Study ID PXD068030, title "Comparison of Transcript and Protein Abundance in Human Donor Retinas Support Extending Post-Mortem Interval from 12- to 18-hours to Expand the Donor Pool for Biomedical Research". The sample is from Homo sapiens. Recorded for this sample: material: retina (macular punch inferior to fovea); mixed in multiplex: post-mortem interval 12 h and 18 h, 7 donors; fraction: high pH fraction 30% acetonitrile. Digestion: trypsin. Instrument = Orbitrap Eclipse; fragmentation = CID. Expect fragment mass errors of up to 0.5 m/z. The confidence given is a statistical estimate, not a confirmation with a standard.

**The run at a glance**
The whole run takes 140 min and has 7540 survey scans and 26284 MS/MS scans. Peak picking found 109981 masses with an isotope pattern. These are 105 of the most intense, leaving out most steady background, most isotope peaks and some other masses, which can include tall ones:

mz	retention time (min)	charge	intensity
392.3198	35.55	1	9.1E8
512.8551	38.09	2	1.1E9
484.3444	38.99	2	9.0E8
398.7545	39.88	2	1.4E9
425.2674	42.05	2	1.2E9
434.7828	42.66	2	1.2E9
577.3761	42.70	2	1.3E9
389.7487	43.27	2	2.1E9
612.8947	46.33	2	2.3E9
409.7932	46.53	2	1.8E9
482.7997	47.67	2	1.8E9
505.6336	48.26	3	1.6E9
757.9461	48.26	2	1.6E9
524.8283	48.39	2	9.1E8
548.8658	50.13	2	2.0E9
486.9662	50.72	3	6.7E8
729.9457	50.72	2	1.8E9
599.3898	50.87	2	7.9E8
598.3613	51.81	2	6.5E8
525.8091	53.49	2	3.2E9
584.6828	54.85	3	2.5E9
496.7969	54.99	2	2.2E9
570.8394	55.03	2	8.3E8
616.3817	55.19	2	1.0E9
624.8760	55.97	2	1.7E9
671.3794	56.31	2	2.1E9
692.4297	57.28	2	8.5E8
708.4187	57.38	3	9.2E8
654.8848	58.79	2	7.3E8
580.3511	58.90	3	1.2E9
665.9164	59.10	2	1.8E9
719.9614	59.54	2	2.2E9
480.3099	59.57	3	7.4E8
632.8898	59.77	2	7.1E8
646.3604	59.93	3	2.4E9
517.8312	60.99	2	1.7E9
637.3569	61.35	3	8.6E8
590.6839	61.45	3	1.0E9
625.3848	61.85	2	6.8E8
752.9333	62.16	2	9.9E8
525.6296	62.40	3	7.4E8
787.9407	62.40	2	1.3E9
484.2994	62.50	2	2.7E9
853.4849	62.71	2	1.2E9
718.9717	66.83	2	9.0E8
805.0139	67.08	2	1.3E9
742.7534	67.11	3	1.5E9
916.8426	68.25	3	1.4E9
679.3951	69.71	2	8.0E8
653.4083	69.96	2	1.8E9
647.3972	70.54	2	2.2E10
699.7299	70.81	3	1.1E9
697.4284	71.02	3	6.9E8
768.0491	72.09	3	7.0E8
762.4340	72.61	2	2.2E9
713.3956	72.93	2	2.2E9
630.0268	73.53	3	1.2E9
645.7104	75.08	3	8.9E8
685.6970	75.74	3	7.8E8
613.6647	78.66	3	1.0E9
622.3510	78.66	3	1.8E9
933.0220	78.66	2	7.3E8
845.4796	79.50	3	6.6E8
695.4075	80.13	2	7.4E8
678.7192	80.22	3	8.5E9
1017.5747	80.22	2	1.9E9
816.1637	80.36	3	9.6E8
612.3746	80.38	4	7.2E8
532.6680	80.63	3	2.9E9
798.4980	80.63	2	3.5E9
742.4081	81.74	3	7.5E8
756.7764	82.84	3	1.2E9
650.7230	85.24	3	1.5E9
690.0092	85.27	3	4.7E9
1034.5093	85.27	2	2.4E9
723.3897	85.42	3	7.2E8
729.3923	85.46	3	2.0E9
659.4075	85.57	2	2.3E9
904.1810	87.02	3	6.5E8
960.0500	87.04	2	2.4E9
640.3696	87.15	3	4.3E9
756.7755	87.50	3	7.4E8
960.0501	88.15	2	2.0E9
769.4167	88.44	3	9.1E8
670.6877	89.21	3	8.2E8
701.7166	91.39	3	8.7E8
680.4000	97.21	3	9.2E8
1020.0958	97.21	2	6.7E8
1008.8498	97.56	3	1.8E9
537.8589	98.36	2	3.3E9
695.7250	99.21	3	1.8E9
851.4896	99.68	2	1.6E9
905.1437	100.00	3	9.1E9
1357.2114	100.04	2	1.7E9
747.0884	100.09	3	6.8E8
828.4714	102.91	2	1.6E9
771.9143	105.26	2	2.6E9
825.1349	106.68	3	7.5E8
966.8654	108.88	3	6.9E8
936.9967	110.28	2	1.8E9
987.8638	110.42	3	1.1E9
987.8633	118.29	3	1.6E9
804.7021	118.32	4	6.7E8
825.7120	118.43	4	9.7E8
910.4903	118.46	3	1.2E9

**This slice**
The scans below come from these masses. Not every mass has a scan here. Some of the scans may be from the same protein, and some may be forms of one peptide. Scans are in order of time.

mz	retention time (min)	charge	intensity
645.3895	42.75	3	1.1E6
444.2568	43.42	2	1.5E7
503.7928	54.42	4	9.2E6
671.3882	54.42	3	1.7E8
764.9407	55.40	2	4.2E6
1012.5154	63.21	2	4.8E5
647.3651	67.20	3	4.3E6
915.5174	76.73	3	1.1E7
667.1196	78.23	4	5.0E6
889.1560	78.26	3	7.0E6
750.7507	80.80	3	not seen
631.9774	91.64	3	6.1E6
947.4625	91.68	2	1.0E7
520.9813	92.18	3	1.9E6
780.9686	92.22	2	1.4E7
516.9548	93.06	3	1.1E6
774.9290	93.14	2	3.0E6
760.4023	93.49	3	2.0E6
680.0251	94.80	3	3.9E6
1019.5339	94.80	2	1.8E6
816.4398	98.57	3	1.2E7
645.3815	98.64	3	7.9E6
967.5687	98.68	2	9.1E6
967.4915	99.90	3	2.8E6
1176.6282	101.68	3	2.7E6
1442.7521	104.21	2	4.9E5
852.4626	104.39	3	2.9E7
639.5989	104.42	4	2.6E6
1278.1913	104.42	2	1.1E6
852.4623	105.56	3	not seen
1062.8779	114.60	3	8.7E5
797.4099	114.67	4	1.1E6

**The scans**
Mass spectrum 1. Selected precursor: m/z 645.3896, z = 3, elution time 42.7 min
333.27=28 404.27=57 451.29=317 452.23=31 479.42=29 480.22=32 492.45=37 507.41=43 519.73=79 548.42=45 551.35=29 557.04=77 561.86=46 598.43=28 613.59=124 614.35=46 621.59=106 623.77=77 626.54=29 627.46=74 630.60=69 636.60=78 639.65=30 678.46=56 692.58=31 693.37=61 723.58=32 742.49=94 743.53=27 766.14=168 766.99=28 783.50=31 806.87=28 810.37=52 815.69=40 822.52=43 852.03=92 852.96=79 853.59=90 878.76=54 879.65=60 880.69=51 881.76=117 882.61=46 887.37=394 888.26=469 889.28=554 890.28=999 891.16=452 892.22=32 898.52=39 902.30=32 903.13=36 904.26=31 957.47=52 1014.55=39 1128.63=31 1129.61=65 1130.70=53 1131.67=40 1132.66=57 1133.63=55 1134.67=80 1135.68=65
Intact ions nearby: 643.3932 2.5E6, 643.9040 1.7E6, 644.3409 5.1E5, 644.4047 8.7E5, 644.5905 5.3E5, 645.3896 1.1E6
ID: (tmtpro)-VFK(tmtpro)EENQK(tmtpro)
Estimated confidence: 0.90
From: Bcl-2-associated transcription factor 1 (BCLAF1, Q9NYF8)
Fragment ions:
* 404.27 = b1+
* 451.29 = y1+
* 452.23 = y1+ iso1
* 551.35 = b2+
* 557.04 = b4++
* 621.59 = b5++
* 678.46 = b6++
* 692.58 = y6++
* 693.37 = y3+
* 742.49 = b7++
* 766.14 = y7++
* 822.52 = y4+

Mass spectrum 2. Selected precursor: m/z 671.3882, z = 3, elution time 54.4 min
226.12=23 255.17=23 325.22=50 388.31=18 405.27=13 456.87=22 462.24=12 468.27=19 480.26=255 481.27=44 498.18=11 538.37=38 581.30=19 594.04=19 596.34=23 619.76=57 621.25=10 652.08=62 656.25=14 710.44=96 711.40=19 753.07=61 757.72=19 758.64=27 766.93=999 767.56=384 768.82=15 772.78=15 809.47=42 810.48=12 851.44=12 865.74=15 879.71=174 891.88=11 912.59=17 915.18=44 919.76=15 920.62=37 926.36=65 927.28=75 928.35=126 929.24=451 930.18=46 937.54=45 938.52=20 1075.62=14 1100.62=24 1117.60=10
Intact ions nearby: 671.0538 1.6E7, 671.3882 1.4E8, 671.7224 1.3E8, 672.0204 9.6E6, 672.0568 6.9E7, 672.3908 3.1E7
ID: (tmtpro)-YLEVQYK(tmtpro)PQVH
Estimated confidence: 0.99
From: Cell adhesion molecule 1 (CADM1, Q9BY67)
Fragment ions:
* 255.17 = y2+
* 456.87 = y5++
* 480.26 = y4+
* 481.27 = y4+ iso1
* 538.37 = y6++
* 652.08 = y8++
* 710.44 = b3+
* 711.40 = b3+ iso1
* 766.93 = b7++
* 809.47 = b4+
* 810.48 = b4+ iso1
* 879.71 = b9++
* 912.59 = y5+
* 929.24 = b10++
* 937.54 = b5+
* 938.52 = b5+ iso1
* 1075.62 = y6+
* 1100.62 = b6+

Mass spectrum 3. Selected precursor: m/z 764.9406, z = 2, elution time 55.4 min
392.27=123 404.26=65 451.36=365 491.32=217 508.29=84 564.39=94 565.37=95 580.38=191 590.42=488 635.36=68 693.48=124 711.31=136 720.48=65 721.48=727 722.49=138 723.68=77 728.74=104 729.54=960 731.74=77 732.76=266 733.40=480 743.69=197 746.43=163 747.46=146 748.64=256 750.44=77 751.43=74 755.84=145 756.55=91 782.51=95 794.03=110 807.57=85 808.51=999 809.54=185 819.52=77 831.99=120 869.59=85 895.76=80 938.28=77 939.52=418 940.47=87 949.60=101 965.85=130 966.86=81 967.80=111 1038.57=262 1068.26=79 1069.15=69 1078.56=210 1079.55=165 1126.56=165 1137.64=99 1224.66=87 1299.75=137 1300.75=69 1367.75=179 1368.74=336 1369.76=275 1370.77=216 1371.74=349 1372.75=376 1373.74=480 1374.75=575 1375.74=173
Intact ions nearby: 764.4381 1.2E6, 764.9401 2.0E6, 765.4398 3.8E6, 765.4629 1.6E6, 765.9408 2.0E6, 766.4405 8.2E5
ID: (tmtpro)-SVVMPMEK(tmtpro)
Estimated confidence: 0.99
From: Rab GTPase-binding effector protein 1 (RABEP1, Q15276)
Fragment ions:
* 392.27 = b1+
* 451.36 = y1+
* 491.32 = b2+
* 580.38 = y2+
* 590.42 = b3+
* 693.48 = a4+ or y3-H2O+
* 711.31 = y3+
* 721.48 = b4+
* 722.49 = b4+ iso1
* 755.84 = precursor-H2O++
* 808.51 = y4+
* 809.54 = y4+ iso1
* 939.52 = y5+
* 940.47 = y5+ iso1
* 949.60 = b6+
* 1038.57 = y6+
* 1078.56 = b7+
* 1079.55 = b7+ iso1
* 1137.64 = y7+

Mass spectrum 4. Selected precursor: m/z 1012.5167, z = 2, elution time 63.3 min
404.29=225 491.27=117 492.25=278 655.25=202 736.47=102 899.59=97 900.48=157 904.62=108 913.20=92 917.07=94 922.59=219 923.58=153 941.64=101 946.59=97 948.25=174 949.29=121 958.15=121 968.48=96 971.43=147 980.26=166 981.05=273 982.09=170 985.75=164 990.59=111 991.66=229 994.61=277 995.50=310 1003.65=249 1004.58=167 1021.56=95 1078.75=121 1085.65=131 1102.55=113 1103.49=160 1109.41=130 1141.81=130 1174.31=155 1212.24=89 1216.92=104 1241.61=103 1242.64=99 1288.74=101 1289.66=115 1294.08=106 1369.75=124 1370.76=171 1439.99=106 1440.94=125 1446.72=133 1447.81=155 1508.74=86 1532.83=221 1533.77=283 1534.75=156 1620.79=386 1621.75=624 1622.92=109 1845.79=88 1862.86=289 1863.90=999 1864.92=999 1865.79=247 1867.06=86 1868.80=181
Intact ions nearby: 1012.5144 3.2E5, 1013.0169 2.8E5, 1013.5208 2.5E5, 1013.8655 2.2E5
ID: (tmtpro)-VSSGTWVGYQYPGYR
Estimated confidence: 0.99
From: Beta-crystallin B1 (CRYBB1, P53674)
Fragment ions:
* 404.29 = b1+
* 491.27 = b2+
* 492.25 = y4+
* 655.25 = y5+
* 736.47 = b5+
* 904.62 = b6-H2O+
* 922.59 = b6+
* 923.58 = b6+ iso1
* 946.59 = y7+
* 1021.56 = b7+
* 1078.75 = b8+
* 1102.55 = y9+
* 1241.61 = b9+
* 1242.64 = b9+ iso1
* 1288.74 = y10+
* 1369.75 = b10+
* 1446.72 = y12+
* 1532.83 = b11+
* 1533.77 = y13+
* 1534.75 = y13+ iso1
* 1620.79 = y14+

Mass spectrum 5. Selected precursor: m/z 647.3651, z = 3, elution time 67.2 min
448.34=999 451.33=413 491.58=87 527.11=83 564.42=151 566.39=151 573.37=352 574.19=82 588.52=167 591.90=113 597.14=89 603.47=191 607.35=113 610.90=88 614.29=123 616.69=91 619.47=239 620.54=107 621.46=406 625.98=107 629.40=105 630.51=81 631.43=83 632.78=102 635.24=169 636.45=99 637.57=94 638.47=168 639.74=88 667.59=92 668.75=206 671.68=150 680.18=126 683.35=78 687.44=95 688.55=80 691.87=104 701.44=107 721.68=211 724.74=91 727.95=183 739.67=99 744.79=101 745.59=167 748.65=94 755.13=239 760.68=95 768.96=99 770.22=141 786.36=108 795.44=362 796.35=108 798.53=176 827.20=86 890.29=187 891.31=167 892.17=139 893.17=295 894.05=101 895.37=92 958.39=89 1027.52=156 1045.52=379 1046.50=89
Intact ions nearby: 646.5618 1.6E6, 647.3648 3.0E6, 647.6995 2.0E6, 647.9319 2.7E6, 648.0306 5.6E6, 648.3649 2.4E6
ID: (tmtpro)-DLFDYSPPLHK(tmtpro)
Estimated confidence: 0.99
From: Bcl-2-associated transcription factor 1 (BCLAF1, Q9NYF8)
Fragment ions:
* 448.34 = y5++
* 451.33 = y1+
* 573.37 = y7++
* 588.52 = y2+
* 683.35 = y3-H2O+
* 701.44 = y3+
* 745.59 = b10++
* 795.44 = b4+
* 796.35 = b4+ iso1
* 798.53 = y4+
* 1027.52 = b6-H2O+
* 1045.52 = b6+
* 1046.50 = b6+ iso1

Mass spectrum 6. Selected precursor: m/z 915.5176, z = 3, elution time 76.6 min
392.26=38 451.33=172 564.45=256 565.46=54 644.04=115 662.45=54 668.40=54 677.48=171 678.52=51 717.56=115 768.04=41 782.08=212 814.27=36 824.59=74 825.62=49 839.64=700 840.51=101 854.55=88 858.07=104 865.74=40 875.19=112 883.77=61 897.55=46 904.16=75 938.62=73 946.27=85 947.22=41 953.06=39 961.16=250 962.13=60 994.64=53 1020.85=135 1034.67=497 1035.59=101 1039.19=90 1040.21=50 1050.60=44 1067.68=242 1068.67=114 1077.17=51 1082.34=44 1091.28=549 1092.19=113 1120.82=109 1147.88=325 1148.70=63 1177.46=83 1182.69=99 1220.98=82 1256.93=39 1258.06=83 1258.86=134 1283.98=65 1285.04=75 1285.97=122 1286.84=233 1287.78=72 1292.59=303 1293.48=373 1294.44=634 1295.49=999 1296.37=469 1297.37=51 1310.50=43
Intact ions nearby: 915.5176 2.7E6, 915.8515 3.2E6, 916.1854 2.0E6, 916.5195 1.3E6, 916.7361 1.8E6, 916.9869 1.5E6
ID: (tmtpro)-SIYGEK(tmtpro)FEDENFILK(tmtpro)
Estimated confidence: 0.99
From: Peptidyl-prolyl cis-trans isomerase A (PPIA, P62937)
Fragment ions:
* 392.26 = b1+
* 451.33 = y1+
* 564.45 = y2+
* 565.46 = y2+ iso1
* 644.04 = b6++
* 668.40 = b3+
* 677.48 = y3+
* 678.52 = y3+ iso1
* 717.56 = b7++
* 782.08 = b8++
* 824.59 = y4+
* 825.62 = y4+ iso1
* 839.64 = b9++
* 854.55 = b5+
* 904.16 = b10++
* 938.62 = y5+
* 946.27 = y10++
* 961.16 = b11++
* 1034.67 = b12++
* 1039.19 = y12++
* 1050.60 = y6-NH3+
* 1067.68 = y6+
* 1068.67 = y6+ iso1
* 1091.28 = b13++
* 1120.82 = y13++
* 1147.88 = b14++
* 1177.46 = y14++
* 1182.69 = y7+
* 1286.84 = b6+
* 1287.78 = b6+ iso1

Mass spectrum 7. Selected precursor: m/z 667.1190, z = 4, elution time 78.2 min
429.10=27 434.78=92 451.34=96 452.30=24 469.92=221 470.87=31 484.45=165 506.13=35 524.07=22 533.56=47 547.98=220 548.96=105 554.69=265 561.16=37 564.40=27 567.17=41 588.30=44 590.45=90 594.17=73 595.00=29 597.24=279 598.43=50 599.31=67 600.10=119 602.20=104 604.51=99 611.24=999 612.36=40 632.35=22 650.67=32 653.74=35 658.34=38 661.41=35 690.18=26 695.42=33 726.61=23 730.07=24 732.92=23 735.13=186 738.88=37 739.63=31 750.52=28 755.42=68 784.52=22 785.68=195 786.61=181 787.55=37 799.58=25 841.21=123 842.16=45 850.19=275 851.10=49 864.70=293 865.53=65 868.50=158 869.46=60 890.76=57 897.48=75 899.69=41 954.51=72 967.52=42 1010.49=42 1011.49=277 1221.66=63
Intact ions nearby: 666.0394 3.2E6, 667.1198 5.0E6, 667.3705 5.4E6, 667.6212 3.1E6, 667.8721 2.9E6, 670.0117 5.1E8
ID: (tmtpro)-ETYGLVETFNLRPNEFK(tmtpro)
Estimated confidence: 0.99
From: ATP synthase mitochondrial F1 complex assembly factor 1 (ATPAF1, Q5TC12)
Fragment ions:
* 434.78 = b5++
* 451.34 = y1+
* 452.30 = y1+ iso1
* 469.92 = y5++
* 484.45 = b6++ or y9-H2O+++
* 547.98 = y6++
* 590.45 = b8-H2O++
* 604.51 = y7++
* 661.41 = y8++
* 735.13 = y9++
* 755.42 = b4+
* 785.68 = y10++
* 841.21 = y11-H2O++ or y4+
* 850.19 = y11++
* 864.70 = b12++
* 868.50 = b5+
* 869.46 = b5+ iso1
* 899.69 = y12++
* 967.52 = b6+

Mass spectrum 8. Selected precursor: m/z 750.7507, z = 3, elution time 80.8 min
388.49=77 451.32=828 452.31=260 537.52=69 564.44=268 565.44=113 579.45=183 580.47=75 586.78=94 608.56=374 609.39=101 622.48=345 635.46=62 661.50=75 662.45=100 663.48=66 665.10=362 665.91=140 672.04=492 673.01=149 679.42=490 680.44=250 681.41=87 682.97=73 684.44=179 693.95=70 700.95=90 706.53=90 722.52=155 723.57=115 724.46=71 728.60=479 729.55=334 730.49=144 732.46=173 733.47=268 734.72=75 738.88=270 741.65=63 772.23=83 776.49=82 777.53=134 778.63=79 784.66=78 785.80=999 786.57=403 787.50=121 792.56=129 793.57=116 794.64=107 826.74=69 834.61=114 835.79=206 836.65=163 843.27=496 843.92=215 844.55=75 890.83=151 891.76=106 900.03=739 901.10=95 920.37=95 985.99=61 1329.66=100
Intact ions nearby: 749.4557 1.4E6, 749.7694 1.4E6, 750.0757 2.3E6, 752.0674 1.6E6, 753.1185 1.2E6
ID: (tmtpro)-TDLEM(ox)YVAVLNTQK(tmtpro) as its M+1 isotope
Estimated confidence: 0.90
From: Rab GTPase-binding effector protein 1 (RABEP1, Q15276)
Fragment ions:
* 451.32 = y1+
* 452.31 = y1+ iso1
* 579.45 = y2+
* 580.47 = y2+ iso1
* 586.78 = b7++
* 622.48 = b8++
* 661.50 = y9-H2O++
* 662.45 = y3-H2O+
* 672.04 = b9++
* 728.60 = b10++
* 776.49 = y4-H2O+ or b11-H2O++
* 777.53 = y4-NH3+
* 778.63 = y4-NH3+ iso1
* 785.80 = b11++
* 900.03 = b13++

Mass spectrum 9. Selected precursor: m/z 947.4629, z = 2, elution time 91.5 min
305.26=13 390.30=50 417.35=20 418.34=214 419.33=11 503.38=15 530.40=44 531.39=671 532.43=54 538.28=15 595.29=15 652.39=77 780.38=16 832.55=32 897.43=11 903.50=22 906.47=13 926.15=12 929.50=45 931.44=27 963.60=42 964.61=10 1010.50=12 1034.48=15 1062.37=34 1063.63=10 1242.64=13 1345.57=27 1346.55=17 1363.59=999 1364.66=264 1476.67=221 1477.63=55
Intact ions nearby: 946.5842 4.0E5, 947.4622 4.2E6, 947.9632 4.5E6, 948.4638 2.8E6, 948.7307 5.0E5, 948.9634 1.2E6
ID: (tmtpro)-IIPGFMC(triox)QGGDFTR
Estimated confidence: 0.90
From: Peptidyl-prolyl cis-trans isomerase A (PPIA, P62937) (or a close relative)
Fragment ions:
* 390.30 = a1+
* 418.34 = b1+
* 419.33 = b1+ iso1
* 503.38 = a2+
* 531.39 = b2+
* 532.43 = b2+ iso1
* 538.28 = y4+
* 595.29 = y5+
* 652.39 = y6+
* 832.55 = b5+
* 931.44 = y8+
* 963.60 = b6+
* 964.61 = b6+ iso1
* 1062.37 = y9+
* 1242.64 = b8+
* 1345.57 = y12-H2O+
* 1363.59 = y12+
* 1364.66 = y12+ iso1
* 1476.67 = y13+
* 1477.63 = y13+ iso1

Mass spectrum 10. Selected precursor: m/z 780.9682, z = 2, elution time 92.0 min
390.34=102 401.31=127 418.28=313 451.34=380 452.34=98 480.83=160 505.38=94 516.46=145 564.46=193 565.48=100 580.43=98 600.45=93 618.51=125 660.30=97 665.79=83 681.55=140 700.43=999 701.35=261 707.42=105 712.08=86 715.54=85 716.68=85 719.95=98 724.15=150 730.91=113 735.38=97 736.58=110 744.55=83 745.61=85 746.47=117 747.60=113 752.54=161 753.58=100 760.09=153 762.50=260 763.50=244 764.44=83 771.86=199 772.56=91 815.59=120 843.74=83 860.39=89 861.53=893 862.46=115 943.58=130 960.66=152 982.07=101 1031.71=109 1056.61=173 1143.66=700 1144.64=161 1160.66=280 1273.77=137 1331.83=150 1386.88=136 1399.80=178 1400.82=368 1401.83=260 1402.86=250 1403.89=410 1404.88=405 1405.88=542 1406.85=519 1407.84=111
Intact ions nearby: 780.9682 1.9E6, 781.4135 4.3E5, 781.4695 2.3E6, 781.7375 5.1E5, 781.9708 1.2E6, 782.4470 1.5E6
ID: (tmtpro)-LSLQDVAELIR
Estimated confidence: 0.99
From: NAD-dependent protein deacetylase sirtuin-3, mitochondrial (SIRT3, Q9NTG7)
Fragment ions:
* 390.34 = a1+
* 401.31 = y3+
* 418.28 = b1+
* 505.38 = b2+
* 600.45 = b3-H2O+
* 618.51 = b3+
* 700.43 = y6+
* 701.35 = y6+ iso1
* 746.47 = b4+
* 771.86 = precursor-H2O++
* 815.59 = y7+
* 861.53 = b5+
* 862.46 = b5+ iso1
* 943.58 = y8+ or b6-NH3+
* 960.66 = b6+
* 1031.71 = b7+
* 1056.61 = y9+
* 1143.66 = y10+
* 1144.64 = y10+ iso1
* 1160.66 = b8+
* 1273.77 = b9+
* 1386.88 = b10+

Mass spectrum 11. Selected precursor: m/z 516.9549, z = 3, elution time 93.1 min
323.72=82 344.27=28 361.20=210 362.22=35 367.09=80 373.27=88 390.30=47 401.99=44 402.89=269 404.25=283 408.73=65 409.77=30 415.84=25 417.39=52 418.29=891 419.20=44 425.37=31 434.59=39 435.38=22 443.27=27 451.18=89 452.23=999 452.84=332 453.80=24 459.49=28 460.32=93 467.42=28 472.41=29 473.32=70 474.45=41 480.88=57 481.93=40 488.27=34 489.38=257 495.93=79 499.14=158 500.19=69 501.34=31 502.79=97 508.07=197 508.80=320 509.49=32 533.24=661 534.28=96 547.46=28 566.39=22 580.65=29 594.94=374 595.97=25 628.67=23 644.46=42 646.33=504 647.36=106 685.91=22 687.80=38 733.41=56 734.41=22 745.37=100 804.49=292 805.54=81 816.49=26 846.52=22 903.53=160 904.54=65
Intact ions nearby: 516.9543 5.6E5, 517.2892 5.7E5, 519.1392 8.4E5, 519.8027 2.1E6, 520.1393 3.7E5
ID: (tmtpro)-ELWAVLN(deam)GWR
Estimated confidence: 0.98
From: Sorcin (SRI, P30626)
Fragment ions:
* 323.72 = y5++
* 361.20 = y2+
* 362.22 = y2+ iso1
* 373.27 = y6++
* 402.89 = b4++
* 408.73 = y7++
* 418.29 = y3+
* 419.20 = y3+ iso1
* 452.23 = b5++
* 508.80 = b6++
* 533.24 = y4+
* 534.28 = y4+ iso1
* 547.46 = b2+
* 594.94 = b8++
* 646.33 = y5+
* 647.36 = y5+ iso1
* 733.41 = b3+
* 734.41 = b3+ iso1
* 745.37 = y6+
* 804.49 = b4+
* 805.54 = b4+ iso1
* 816.49 = y7+
* 903.53 = b5+
* 904.54 = b5+ iso1

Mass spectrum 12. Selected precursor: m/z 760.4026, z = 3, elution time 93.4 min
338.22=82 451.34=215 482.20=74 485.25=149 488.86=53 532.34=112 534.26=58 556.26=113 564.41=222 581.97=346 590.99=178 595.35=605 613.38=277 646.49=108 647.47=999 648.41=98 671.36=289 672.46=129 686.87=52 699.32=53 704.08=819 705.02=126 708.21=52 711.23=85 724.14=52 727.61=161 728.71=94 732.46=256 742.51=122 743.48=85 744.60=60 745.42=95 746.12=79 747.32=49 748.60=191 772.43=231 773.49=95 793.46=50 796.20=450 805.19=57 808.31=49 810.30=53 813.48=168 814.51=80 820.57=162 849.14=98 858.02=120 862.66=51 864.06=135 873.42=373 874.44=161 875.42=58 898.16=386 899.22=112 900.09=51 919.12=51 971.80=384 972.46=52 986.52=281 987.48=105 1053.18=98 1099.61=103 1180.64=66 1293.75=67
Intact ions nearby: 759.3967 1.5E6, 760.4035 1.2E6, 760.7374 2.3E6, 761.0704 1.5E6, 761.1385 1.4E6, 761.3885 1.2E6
ID: (tmtpro)-ILDSSC(cam)SLLITTDAFYR
Estimated confidence: 0.99
From: Acetyl-coenzyme A synthetase, cytoplasmic (ACSS2, Q9NR19)
Fragment ions:
* 338.22 = y2+
* 485.25 = y3+
* 534.26 = b7++
* 556.26 = y4+
* 581.97 = b8-H2O++
* 590.99 = b8++
* 646.49 = b3+
* 647.47 = b9++
* 671.36 = y5+
* 672.46 = y5+ iso1
* 704.08 = b10++
* 745.42 = b11-H2O++
* 772.43 = y6+
* 773.49 = y6+ iso1
* 796.20 = b12-H2O++
* 805.19 = b12++
* 820.57 = b5+
* 862.66 = b13++
* 873.42 = y7+
* 874.44 = y7+ iso1
* 898.16 = b14++
* 971.80 = b15++
* 986.52 = y8+
* 987.48 = y8+ iso1
* 1053.18 = b16++
* 1099.61 = y9+
* 1180.64 = b8+
* 1293.75 = b9+

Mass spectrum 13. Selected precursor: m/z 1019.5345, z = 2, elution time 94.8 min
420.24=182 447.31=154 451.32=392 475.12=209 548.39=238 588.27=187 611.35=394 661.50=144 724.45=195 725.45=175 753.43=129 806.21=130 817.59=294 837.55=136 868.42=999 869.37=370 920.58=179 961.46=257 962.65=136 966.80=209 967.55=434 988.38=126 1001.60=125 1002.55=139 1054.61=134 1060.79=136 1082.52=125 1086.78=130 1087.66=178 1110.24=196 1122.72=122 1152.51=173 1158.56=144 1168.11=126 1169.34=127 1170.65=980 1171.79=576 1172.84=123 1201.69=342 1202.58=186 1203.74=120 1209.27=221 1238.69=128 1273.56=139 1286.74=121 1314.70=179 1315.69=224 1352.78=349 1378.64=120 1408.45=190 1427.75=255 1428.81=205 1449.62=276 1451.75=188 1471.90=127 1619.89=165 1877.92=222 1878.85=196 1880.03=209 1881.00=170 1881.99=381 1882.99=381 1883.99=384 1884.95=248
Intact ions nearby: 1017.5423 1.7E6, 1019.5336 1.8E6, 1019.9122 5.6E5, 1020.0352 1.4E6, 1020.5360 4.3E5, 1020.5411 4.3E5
ID: (tmtpro)-DFWDGFEIIC(cam)K(tmtpro)
Estimated confidence: 0.99
From: Lysine-specific demethylase 3B (KDM3B, Q7LBC6)
Fragment ions:
* 420.24 = b1+
* 451.32 = y1+
* 611.35 = y2+
* 724.45 = y3+
* 753.43 = b3+
* 837.55 = y4+
* 868.42 = b4+
* 869.37 = b4+ iso1
* 1170.65 = y7+
* 1171.79 = y7+ iso1
* 1201.69 = b7+
* 1202.58 = b7+ iso1
* 1314.70 = b8+
* 1427.75 = b9+
* 1428.81 = b9+ iso1
* 1471.90 = y9+

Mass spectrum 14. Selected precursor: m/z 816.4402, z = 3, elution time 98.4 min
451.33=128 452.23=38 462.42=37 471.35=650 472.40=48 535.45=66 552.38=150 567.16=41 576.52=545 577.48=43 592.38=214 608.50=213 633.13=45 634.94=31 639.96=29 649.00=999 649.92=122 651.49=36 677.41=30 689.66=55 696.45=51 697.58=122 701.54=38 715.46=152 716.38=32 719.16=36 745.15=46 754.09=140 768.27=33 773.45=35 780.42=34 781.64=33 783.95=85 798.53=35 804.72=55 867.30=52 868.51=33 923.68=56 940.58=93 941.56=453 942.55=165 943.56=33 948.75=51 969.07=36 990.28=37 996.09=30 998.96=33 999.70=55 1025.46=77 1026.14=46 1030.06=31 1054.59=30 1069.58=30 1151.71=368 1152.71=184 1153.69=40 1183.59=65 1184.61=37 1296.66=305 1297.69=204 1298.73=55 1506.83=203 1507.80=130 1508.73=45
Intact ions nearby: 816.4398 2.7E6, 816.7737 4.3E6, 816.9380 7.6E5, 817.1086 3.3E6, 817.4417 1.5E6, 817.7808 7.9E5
ID: (tmtpro)-FEDLMENLPLPEYTK(tmtpro)
Estimated confidence: 0.99
From: Lysine-specific demethylase 3B (KDM3B, Q7LBC6)
Fragment ions:
* 451.33 = y1+
* 471.35 = y5++
* 552.38 = y2+
* 576.52 = y7++
* 592.38 = b7++
* 633.13 = y8++
* 639.96 = b8-H2O++
* 649.00 = b8++
* 696.45 = b3+
* 697.58 = b9++
* 715.46 = y3+
* 716.38 = y3+ iso1
* 754.09 = b10++
* 940.58 = b5+
* 941.56 = y5+
* 942.55 = y5+ iso1
* 1054.59 = y6+
* 1069.58 = b6+
* 1151.71 = y7+
* 1152.71 = y7+ iso1
* 1183.59 = b7+
* 1184.61 = b7+ iso1
* 1296.66 = b8+
* 1297.69 = b8+ iso1
* 1506.83 = b10+

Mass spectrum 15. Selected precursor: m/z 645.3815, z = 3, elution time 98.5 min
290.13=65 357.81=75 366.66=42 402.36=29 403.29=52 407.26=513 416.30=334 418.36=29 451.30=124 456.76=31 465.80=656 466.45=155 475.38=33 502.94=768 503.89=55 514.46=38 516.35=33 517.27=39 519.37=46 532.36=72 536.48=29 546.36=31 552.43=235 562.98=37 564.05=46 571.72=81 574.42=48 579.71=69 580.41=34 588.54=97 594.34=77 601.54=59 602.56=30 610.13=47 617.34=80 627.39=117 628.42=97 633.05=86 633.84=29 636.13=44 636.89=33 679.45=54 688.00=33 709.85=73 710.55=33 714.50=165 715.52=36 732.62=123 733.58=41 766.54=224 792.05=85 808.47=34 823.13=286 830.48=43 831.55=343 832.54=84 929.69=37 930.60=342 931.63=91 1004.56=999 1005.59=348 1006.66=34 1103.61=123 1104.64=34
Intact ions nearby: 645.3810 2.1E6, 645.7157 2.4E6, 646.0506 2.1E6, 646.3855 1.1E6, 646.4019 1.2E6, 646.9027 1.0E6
ID: (tmtpro)-LGLGSVVPVEYLLDR
Estimated confidence: 0.99
From: Lysine-specific demethylase 3B (KDM3B, Q7LBC6)
Fragment ions:
* 290.13 = y2+
* 403.29 = y3+
* 416.30 = b6++
* 418.36 = b1+
* 465.80 = b7++
* 475.38 = b2+
* 502.94 = y8++
* 514.46 = b8++
* 516.35 = y4+
* 552.43 = y9++
* 564.05 = b9++
* 588.54 = b3+
* 627.39 = b4-H2O+
* 679.45 = y5+
* 714.50 = b5-H2O+
* 715.52 = b5-H2O+ iso1
* 732.62 = b5+
* 733.58 = b5+ iso1
* 766.54 = b12++
* 808.47 = y6+
* 823.13 = b13++
* 831.55 = b6+
* 832.54 = b6+ iso1
* 930.60 = b7+
* 931.63 = b7+ iso1
* 1004.56 = y8+
* 1005.59 = y8+ iso1
* 1103.61 = y9+
* 1104.64 = y9+ iso1

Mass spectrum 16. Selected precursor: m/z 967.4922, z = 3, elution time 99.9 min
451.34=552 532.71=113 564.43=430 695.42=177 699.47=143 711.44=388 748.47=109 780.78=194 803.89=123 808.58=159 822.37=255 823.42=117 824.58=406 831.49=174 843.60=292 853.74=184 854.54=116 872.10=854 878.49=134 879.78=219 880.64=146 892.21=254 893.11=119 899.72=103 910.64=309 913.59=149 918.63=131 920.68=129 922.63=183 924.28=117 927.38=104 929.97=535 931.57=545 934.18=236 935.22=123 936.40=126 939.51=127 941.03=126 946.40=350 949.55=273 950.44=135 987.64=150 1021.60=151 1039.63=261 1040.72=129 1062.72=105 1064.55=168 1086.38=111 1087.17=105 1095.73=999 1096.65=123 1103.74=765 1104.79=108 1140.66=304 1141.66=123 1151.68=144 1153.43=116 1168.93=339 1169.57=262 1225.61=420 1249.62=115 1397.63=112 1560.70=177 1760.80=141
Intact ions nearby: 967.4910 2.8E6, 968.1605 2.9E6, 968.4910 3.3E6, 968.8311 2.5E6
ID: (tmtpro)-SEVEEWSDMYTVTSQLM(ox)LK(tmtpro)
Estimated confidence: 0.99
From: Cell adhesion molecule 1 (CADM1, Q9BY67)
Fragment ions:
* 451.34 = y1+
* 564.43 = y2+
* 699.47 = b9++
* 711.44 = y3+
* 780.78 = b10++
* 822.37 = b11-H2O++
* 824.58 = y4+
* 831.49 = b11++
* 872.10 = b12-H2O++
* 878.49 = b5+
* 922.63 = b13-H2O++
* 931.57 = b13++
* 1021.60 = y6-H2O+
* 1039.63 = y6+
* 1040.72 = y6+ iso1
* 1064.55 = b6+
* 1095.73 = b16++
* 1140.66 = y7+
* 1141.66 = y7+ iso1
* 1151.68 = b7+
* 1168.93 = b17++
* 1225.61 = b18++
* 1397.63 = b9+
* 1560.70 = b10+
* 1760.80 = b12+

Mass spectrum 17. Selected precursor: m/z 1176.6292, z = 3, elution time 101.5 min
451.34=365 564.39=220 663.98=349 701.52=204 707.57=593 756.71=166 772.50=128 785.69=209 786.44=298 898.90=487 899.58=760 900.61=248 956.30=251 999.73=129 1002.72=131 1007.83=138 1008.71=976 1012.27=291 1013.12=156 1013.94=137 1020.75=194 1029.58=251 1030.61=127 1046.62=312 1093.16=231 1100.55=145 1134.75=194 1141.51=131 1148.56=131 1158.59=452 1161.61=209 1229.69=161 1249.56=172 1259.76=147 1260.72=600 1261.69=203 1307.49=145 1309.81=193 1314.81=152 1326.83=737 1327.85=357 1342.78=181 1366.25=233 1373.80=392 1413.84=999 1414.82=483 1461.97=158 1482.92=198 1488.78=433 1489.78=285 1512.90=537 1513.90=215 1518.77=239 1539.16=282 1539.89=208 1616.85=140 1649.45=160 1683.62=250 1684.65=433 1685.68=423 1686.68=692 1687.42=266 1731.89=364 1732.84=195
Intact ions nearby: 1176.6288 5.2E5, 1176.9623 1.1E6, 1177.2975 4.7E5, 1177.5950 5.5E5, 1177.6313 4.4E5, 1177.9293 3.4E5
ID: (tmtpro)-GNFYIFDVLDQDGNIVSPSEIQAHLK(tmtpro)
Estimated confidence: 0.99
From: Carnitine O-palmitoyltransferase 2, mitochondrial (CPT2, P23786)
Fragment ions:
* 451.34 = y1+
* 564.39 = y2+
* 663.98 = y9++
* 701.52 = y3+
* 707.57 = y10++
* 772.50 = y4+
* 786.44 = b4+
* 898.90 = y14++
* 899.58 = b5+
* 900.61 = y5+
* 999.73 = b15-H2O++
* 1008.71 = b15++
* 1020.75 = y16++
* 1029.58 = b6-NH3+
* 1030.61 = b6-NH3+ iso1
* 1046.62 = b6+
* 1134.75 = y18++
* 1161.61 = b7+
* 1229.69 = y8+
* 1260.72 = b8+
* 1261.69 = b8+ iso1
* 1309.81 = y9-NH3+
* 1314.81 = b21++
* 1326.83 = y9+
* 1327.85 = y9+ iso1
* 1373.80 = b9+
* 1413.84 = y10+
* 1414.82 = y10+ iso1
* 1482.92 = b24++
* 1488.78 = b10+
* 1489.78 = b10+ iso1
* 1512.90 = y11+
* 1513.90 = y11+ iso1
* 1616.85 = b11+
* 1731.89 = b12+
* 1732.84 = b12+ iso1

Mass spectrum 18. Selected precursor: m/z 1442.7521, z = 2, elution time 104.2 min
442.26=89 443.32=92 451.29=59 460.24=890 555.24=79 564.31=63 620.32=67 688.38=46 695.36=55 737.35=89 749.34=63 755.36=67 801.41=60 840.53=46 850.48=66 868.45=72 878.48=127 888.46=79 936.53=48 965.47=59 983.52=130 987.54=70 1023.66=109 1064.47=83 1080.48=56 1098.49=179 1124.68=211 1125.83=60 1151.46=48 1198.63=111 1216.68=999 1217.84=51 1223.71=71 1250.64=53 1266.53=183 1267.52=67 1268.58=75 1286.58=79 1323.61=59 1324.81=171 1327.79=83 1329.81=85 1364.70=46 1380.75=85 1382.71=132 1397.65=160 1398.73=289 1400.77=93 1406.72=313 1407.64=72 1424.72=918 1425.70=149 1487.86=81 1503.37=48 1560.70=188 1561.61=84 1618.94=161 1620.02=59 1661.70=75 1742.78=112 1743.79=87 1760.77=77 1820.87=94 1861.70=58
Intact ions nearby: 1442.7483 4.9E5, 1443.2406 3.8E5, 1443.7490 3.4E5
Compared with scan 16, this peptide measures about 15.97 Da lighter. Recurring here: that scan's b5+, b6+, b7+, b9+, b10+, b12+, y1+ and y2+. Shifted by that mass: that scan's y3+ to 695.36, y6+ to 1023.66, y7+ to 1124.68.
ID: (tmtpro)-SEVEEWSDMYTVTSQLMLK(tmtpro)
Estimated confidence: 0.90
From: Cell adhesion molecule 1 (CADM1, Q9BY67)
Fragment ions:
* 451.29 = y1+
* 564.31 = y2+
* 620.32 = b3+
* 695.36 = y3+
* 749.34 = b4+
* 850.48 = a5+
* 878.48 = b5+
* 936.53 = y5+
* 1023.66 = y6+
* 1064.47 = b6+
* 1124.68 = y7+
* 1125.83 = y7+ iso1
* 1151.46 = b7+
* 1223.71 = y8+
* 1266.53 = b8+
* 1267.52 = b8+ iso1
* 1324.81 = y9+
* 1397.65 = b9+
* 1487.86 = y10+
* 1560.70 = b10+
* 1561.61 = b10+ iso1
* 1618.94 = y11+
* 1620.02 = y11+ iso1
* 1661.70 = b11+
* 1742.78 = b12-H2O+
* 1743.79 = b12-H2O+ iso1
* 1760.77 = b12+
* 1820.87 = y13+

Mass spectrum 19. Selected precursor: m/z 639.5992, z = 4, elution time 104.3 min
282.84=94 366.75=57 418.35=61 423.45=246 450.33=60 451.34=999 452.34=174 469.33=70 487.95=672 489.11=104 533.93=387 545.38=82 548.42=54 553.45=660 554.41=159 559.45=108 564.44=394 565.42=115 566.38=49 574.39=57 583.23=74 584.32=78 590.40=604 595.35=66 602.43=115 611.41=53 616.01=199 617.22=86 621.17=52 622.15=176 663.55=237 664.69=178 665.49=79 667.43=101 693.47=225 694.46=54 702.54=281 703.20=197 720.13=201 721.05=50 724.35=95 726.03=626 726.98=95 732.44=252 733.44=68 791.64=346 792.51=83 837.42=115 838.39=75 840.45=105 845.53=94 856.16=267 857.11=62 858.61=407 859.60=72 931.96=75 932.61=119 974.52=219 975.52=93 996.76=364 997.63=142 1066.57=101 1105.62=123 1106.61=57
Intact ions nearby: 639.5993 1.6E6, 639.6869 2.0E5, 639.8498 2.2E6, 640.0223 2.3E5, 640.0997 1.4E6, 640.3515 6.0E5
ID: (tmtpro)-IAQDLEMYGINYFEIK(tmtpro)
Estimated confidence: 0.99
From: Ezrin (EZR, P15311)
Fragment ions:
* 282.84 = y2++
* 418.35 = b1+
* 423.45 = b5++
* 451.34 = y1+
* 452.34 = y1+ iso1
* 487.95 = b6++
* 553.45 = b7++
* 559.45 = y6++
* 564.44 = y2+
* 565.42 = y2+ iso1
* 616.01 = y7++
* 663.55 = b9++
* 693.47 = y3+
* 694.46 = y3+ iso1
* 720.13 = b10++
* 726.03 = y9++
* 732.44 = b4+
* 733.44 = b4+ iso1
* 791.64 = y10++
* 840.45 = y4+
* 845.53 = b5+
* 856.16 = y11++
* 858.61 = b12++
* 931.96 = b13++
* 974.52 = b6+
* 975.52 = b6+ iso1
* 996.76 = b14++
* 1105.62 = b7+
* 1106.61 = b7+ iso1

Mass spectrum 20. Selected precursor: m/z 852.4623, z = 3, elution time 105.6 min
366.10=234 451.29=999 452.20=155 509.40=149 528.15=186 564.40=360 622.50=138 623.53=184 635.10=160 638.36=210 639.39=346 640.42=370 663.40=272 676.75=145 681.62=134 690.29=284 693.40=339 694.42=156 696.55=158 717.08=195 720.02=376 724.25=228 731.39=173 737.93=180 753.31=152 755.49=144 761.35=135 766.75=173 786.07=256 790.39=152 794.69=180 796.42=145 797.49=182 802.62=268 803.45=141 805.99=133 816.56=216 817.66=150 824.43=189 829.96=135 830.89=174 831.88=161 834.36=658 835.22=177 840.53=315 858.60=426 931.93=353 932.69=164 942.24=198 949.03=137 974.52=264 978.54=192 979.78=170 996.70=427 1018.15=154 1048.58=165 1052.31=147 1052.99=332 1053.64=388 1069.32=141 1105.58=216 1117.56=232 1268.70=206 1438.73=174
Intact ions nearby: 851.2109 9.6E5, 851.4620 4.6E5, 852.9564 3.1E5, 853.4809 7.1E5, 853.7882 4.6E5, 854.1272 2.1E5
Same neutral mass as scan 19, at another charge. Recurring here: scan 19's b10++, b12++, b13++, b14++, y1+, y2+, y3+ and y4+.
ID: (tmtpro)-IAQDLEMYGINYFEIK(tmtpro)
Estimated confidence: 0.99
From: Ezrin (EZR, P15311)
Fragment ions:
* 451.29 = y1+
* 452.20 = y1+ iso1
* 564.40 = y2+
* 635.10 = b8++
* 663.40 = b9++
* 693.40 = y3+
* 694.42 = y3+ iso1
* 720.02 = b10++
* 840.53 = y4+
* 858.60 = b12++
* 931.93 = b13++
* 974.52 = b6+
* 996.70 = b14++
* 1052.99 = b15++
* 1105.58 = b7+
* 1117.56 = y6+
* 1268.70 = b8+
* 1438.73 = b10+

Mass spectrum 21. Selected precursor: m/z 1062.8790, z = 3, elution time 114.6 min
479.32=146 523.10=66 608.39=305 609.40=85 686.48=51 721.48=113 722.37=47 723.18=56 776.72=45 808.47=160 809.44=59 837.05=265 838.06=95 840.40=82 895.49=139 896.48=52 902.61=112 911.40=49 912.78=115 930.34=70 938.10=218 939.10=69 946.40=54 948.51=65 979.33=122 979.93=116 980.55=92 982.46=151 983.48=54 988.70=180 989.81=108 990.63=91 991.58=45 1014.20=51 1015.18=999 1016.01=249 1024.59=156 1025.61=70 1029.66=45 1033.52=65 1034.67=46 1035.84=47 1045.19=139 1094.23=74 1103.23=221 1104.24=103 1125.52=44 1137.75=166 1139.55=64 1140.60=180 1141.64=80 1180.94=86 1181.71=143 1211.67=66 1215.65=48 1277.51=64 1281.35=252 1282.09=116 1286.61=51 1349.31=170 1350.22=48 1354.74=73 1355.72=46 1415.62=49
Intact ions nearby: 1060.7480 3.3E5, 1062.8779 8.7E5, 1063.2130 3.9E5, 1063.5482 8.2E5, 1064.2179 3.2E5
ID: (tmtpro)-LC(cam)YVALDFEQEMATVASSSSLEK(tmtpro)
Estimated confidence: 0.90
From: POTE ankyrin domain family member F (POTEF, A5A3E0)
Fragment ions:
* 837.05 = b11++
* 840.40 = b4+
* 902.61 = b12++
* 911.40 = b5+
* 938.10 = b13++
* 988.70 = b14++
* 1024.59 = b6+ or y16++
* 1139.55 = b7+
* 1211.67 = y9+
* 1286.61 = b8+
* 1415.62 = b9+

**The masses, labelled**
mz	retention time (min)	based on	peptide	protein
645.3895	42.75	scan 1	(tmtpro)-VFK(tmtpro)EENQK(tmtpro)	BCLAF1
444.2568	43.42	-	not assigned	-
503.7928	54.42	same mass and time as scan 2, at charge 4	(tmtpro)-YLEVQYK(tmtpro)PQVH	CADM1
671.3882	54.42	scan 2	(tmtpro)-YLEVQYK(tmtpro)PQVH	CADM1
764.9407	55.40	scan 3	(tmtpro)-SVVMPMEK(tmtpro)	RABEP1
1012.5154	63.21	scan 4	(tmtpro)-VSSGTWVGYQYPGYR	CRYBB1
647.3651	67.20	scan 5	(tmtpro)-DLFDYSPPLHK(tmtpro)	BCLAF1
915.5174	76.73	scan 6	(tmtpro)-SIYGEK(tmtpro)FEDENFILK(tmtpro)	PPIA
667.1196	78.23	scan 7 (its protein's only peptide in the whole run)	(tmtpro)-ETYGLVETFNLRPNEFK(tmtpro)	ATPAF1 (rests on one peptide)
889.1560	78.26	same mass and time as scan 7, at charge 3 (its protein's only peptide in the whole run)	(tmtpro)-ETYGLVETFNLRPNEFK(tmtpro)	ATPAF1 (rests on one peptide)
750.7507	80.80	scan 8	(tmtpro)-TDLEM(ox)YVAVLNTQK(tmtpro) as its M+1 isotope	RABEP1
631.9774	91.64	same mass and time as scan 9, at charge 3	(tmtpro)-IIPGFMC(triox)QGGDFTR	PPIA (or a close relative)
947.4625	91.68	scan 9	(tmtpro)-IIPGFMC(triox)QGGDFTR	PPIA (or a close relative)
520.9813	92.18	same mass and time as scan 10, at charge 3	(tmtpro)-LSLQDVAELIR	SIRT3
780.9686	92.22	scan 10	(tmtpro)-LSLQDVAELIR	SIRT3
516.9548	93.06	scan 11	(tmtpro)-ELWAVLN(deam)GWR	SRI
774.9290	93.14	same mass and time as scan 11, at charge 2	(tmtpro)-ELWAVLN(deam)GWR	SRI
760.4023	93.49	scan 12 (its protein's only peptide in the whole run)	(tmtpro)-ILDSSC(cam)SLLITTDAFYR	ACSS2 (rests on one peptide)
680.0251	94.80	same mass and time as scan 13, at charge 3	(tmtpro)-DFWDGFEIIC(cam)K(tmtpro)	KDM3B
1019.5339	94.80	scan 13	(tmtpro)-DFWDGFEIIC(cam)K(tmtpro)	KDM3B
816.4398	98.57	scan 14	(tmtpro)-FEDLMENLPLPEYTK(tmtpro)	KDM3B
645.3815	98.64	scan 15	(tmtpro)-LGLGSVVPVEYLLDR	KDM3B
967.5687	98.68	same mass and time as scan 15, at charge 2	(tmtpro)-LGLGSVVPVEYLLDR	KDM3B
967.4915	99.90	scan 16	(tmtpro)-SEVEEWSDMYTVTSQLM(ox)LK(tmtpro)	CADM1
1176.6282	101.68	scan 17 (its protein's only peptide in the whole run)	(tmtpro)-GNFYIFDVLDQDGNIVSPSEIQAHLK(tmtpro)	CPT2 (rests on one peptide)
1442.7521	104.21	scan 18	(tmtpro)-SEVEEWSDMYTVTSQLMLK(tmtpro)	CADM1
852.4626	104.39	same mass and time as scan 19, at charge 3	(tmtpro)-IAQDLEMYGINYFEIK(tmtpro)	EZR
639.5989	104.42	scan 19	(tmtpro)-IAQDLEMYGINYFEIK(tmtpro)	EZR
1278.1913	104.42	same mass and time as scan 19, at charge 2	(tmtpro)-IAQDLEMYGINYFEIK(tmtpro)	EZR
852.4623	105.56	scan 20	(tmtpro)-IAQDLEMYGINYFEIK(tmtpro)	EZR
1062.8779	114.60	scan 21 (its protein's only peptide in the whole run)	(tmtpro)-LC(cam)YVALDFEQEMATVASSSSLEK(tmtpro)	POTEF (rests on one peptide)
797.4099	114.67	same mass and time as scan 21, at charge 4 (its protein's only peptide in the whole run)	(tmtpro)-LC(cam)YVALDFEQEMATVASSSSLEK(tmtpro)	POTEF (rests on one peptide)

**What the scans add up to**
- Scans 1 and 5: 2 peptides of Bcl-2-associated transcription factor 1 (BCLAF1, Q9NYF8). These scans cover residues 507-517 and 674-681 of its 920 residues.
- Scans 2, 16 and 18: 2 peptides of Cell adhesion molecule 1 (CADM1, Q9BY67). These scans cover residues 190-208 and 236-246 of its 442 residues.
- Scans 3 and 8: 2 peptides of Rab GTPase-binding effector protein 1 (RABEP1, Q15276). These scans cover residues 186-193 and 232-245 of its 862 residues.
- Scans 6 and 9: 2 peptides of Peptidyl-prolyl cis-trans isomerase A (PPIA, P62937). These scans cover residues 56-69 and 77-91 of its 165 residues. 1 of the peptides could also come from a close relative.
- Scans 13, 14 and 15: 3 peptides of Lysine-specific demethylase 3B (KDM3B, Q7LBC6). These scans cover residues 129-143, 1461-1471 and 1502-1516 of its 1761 residues.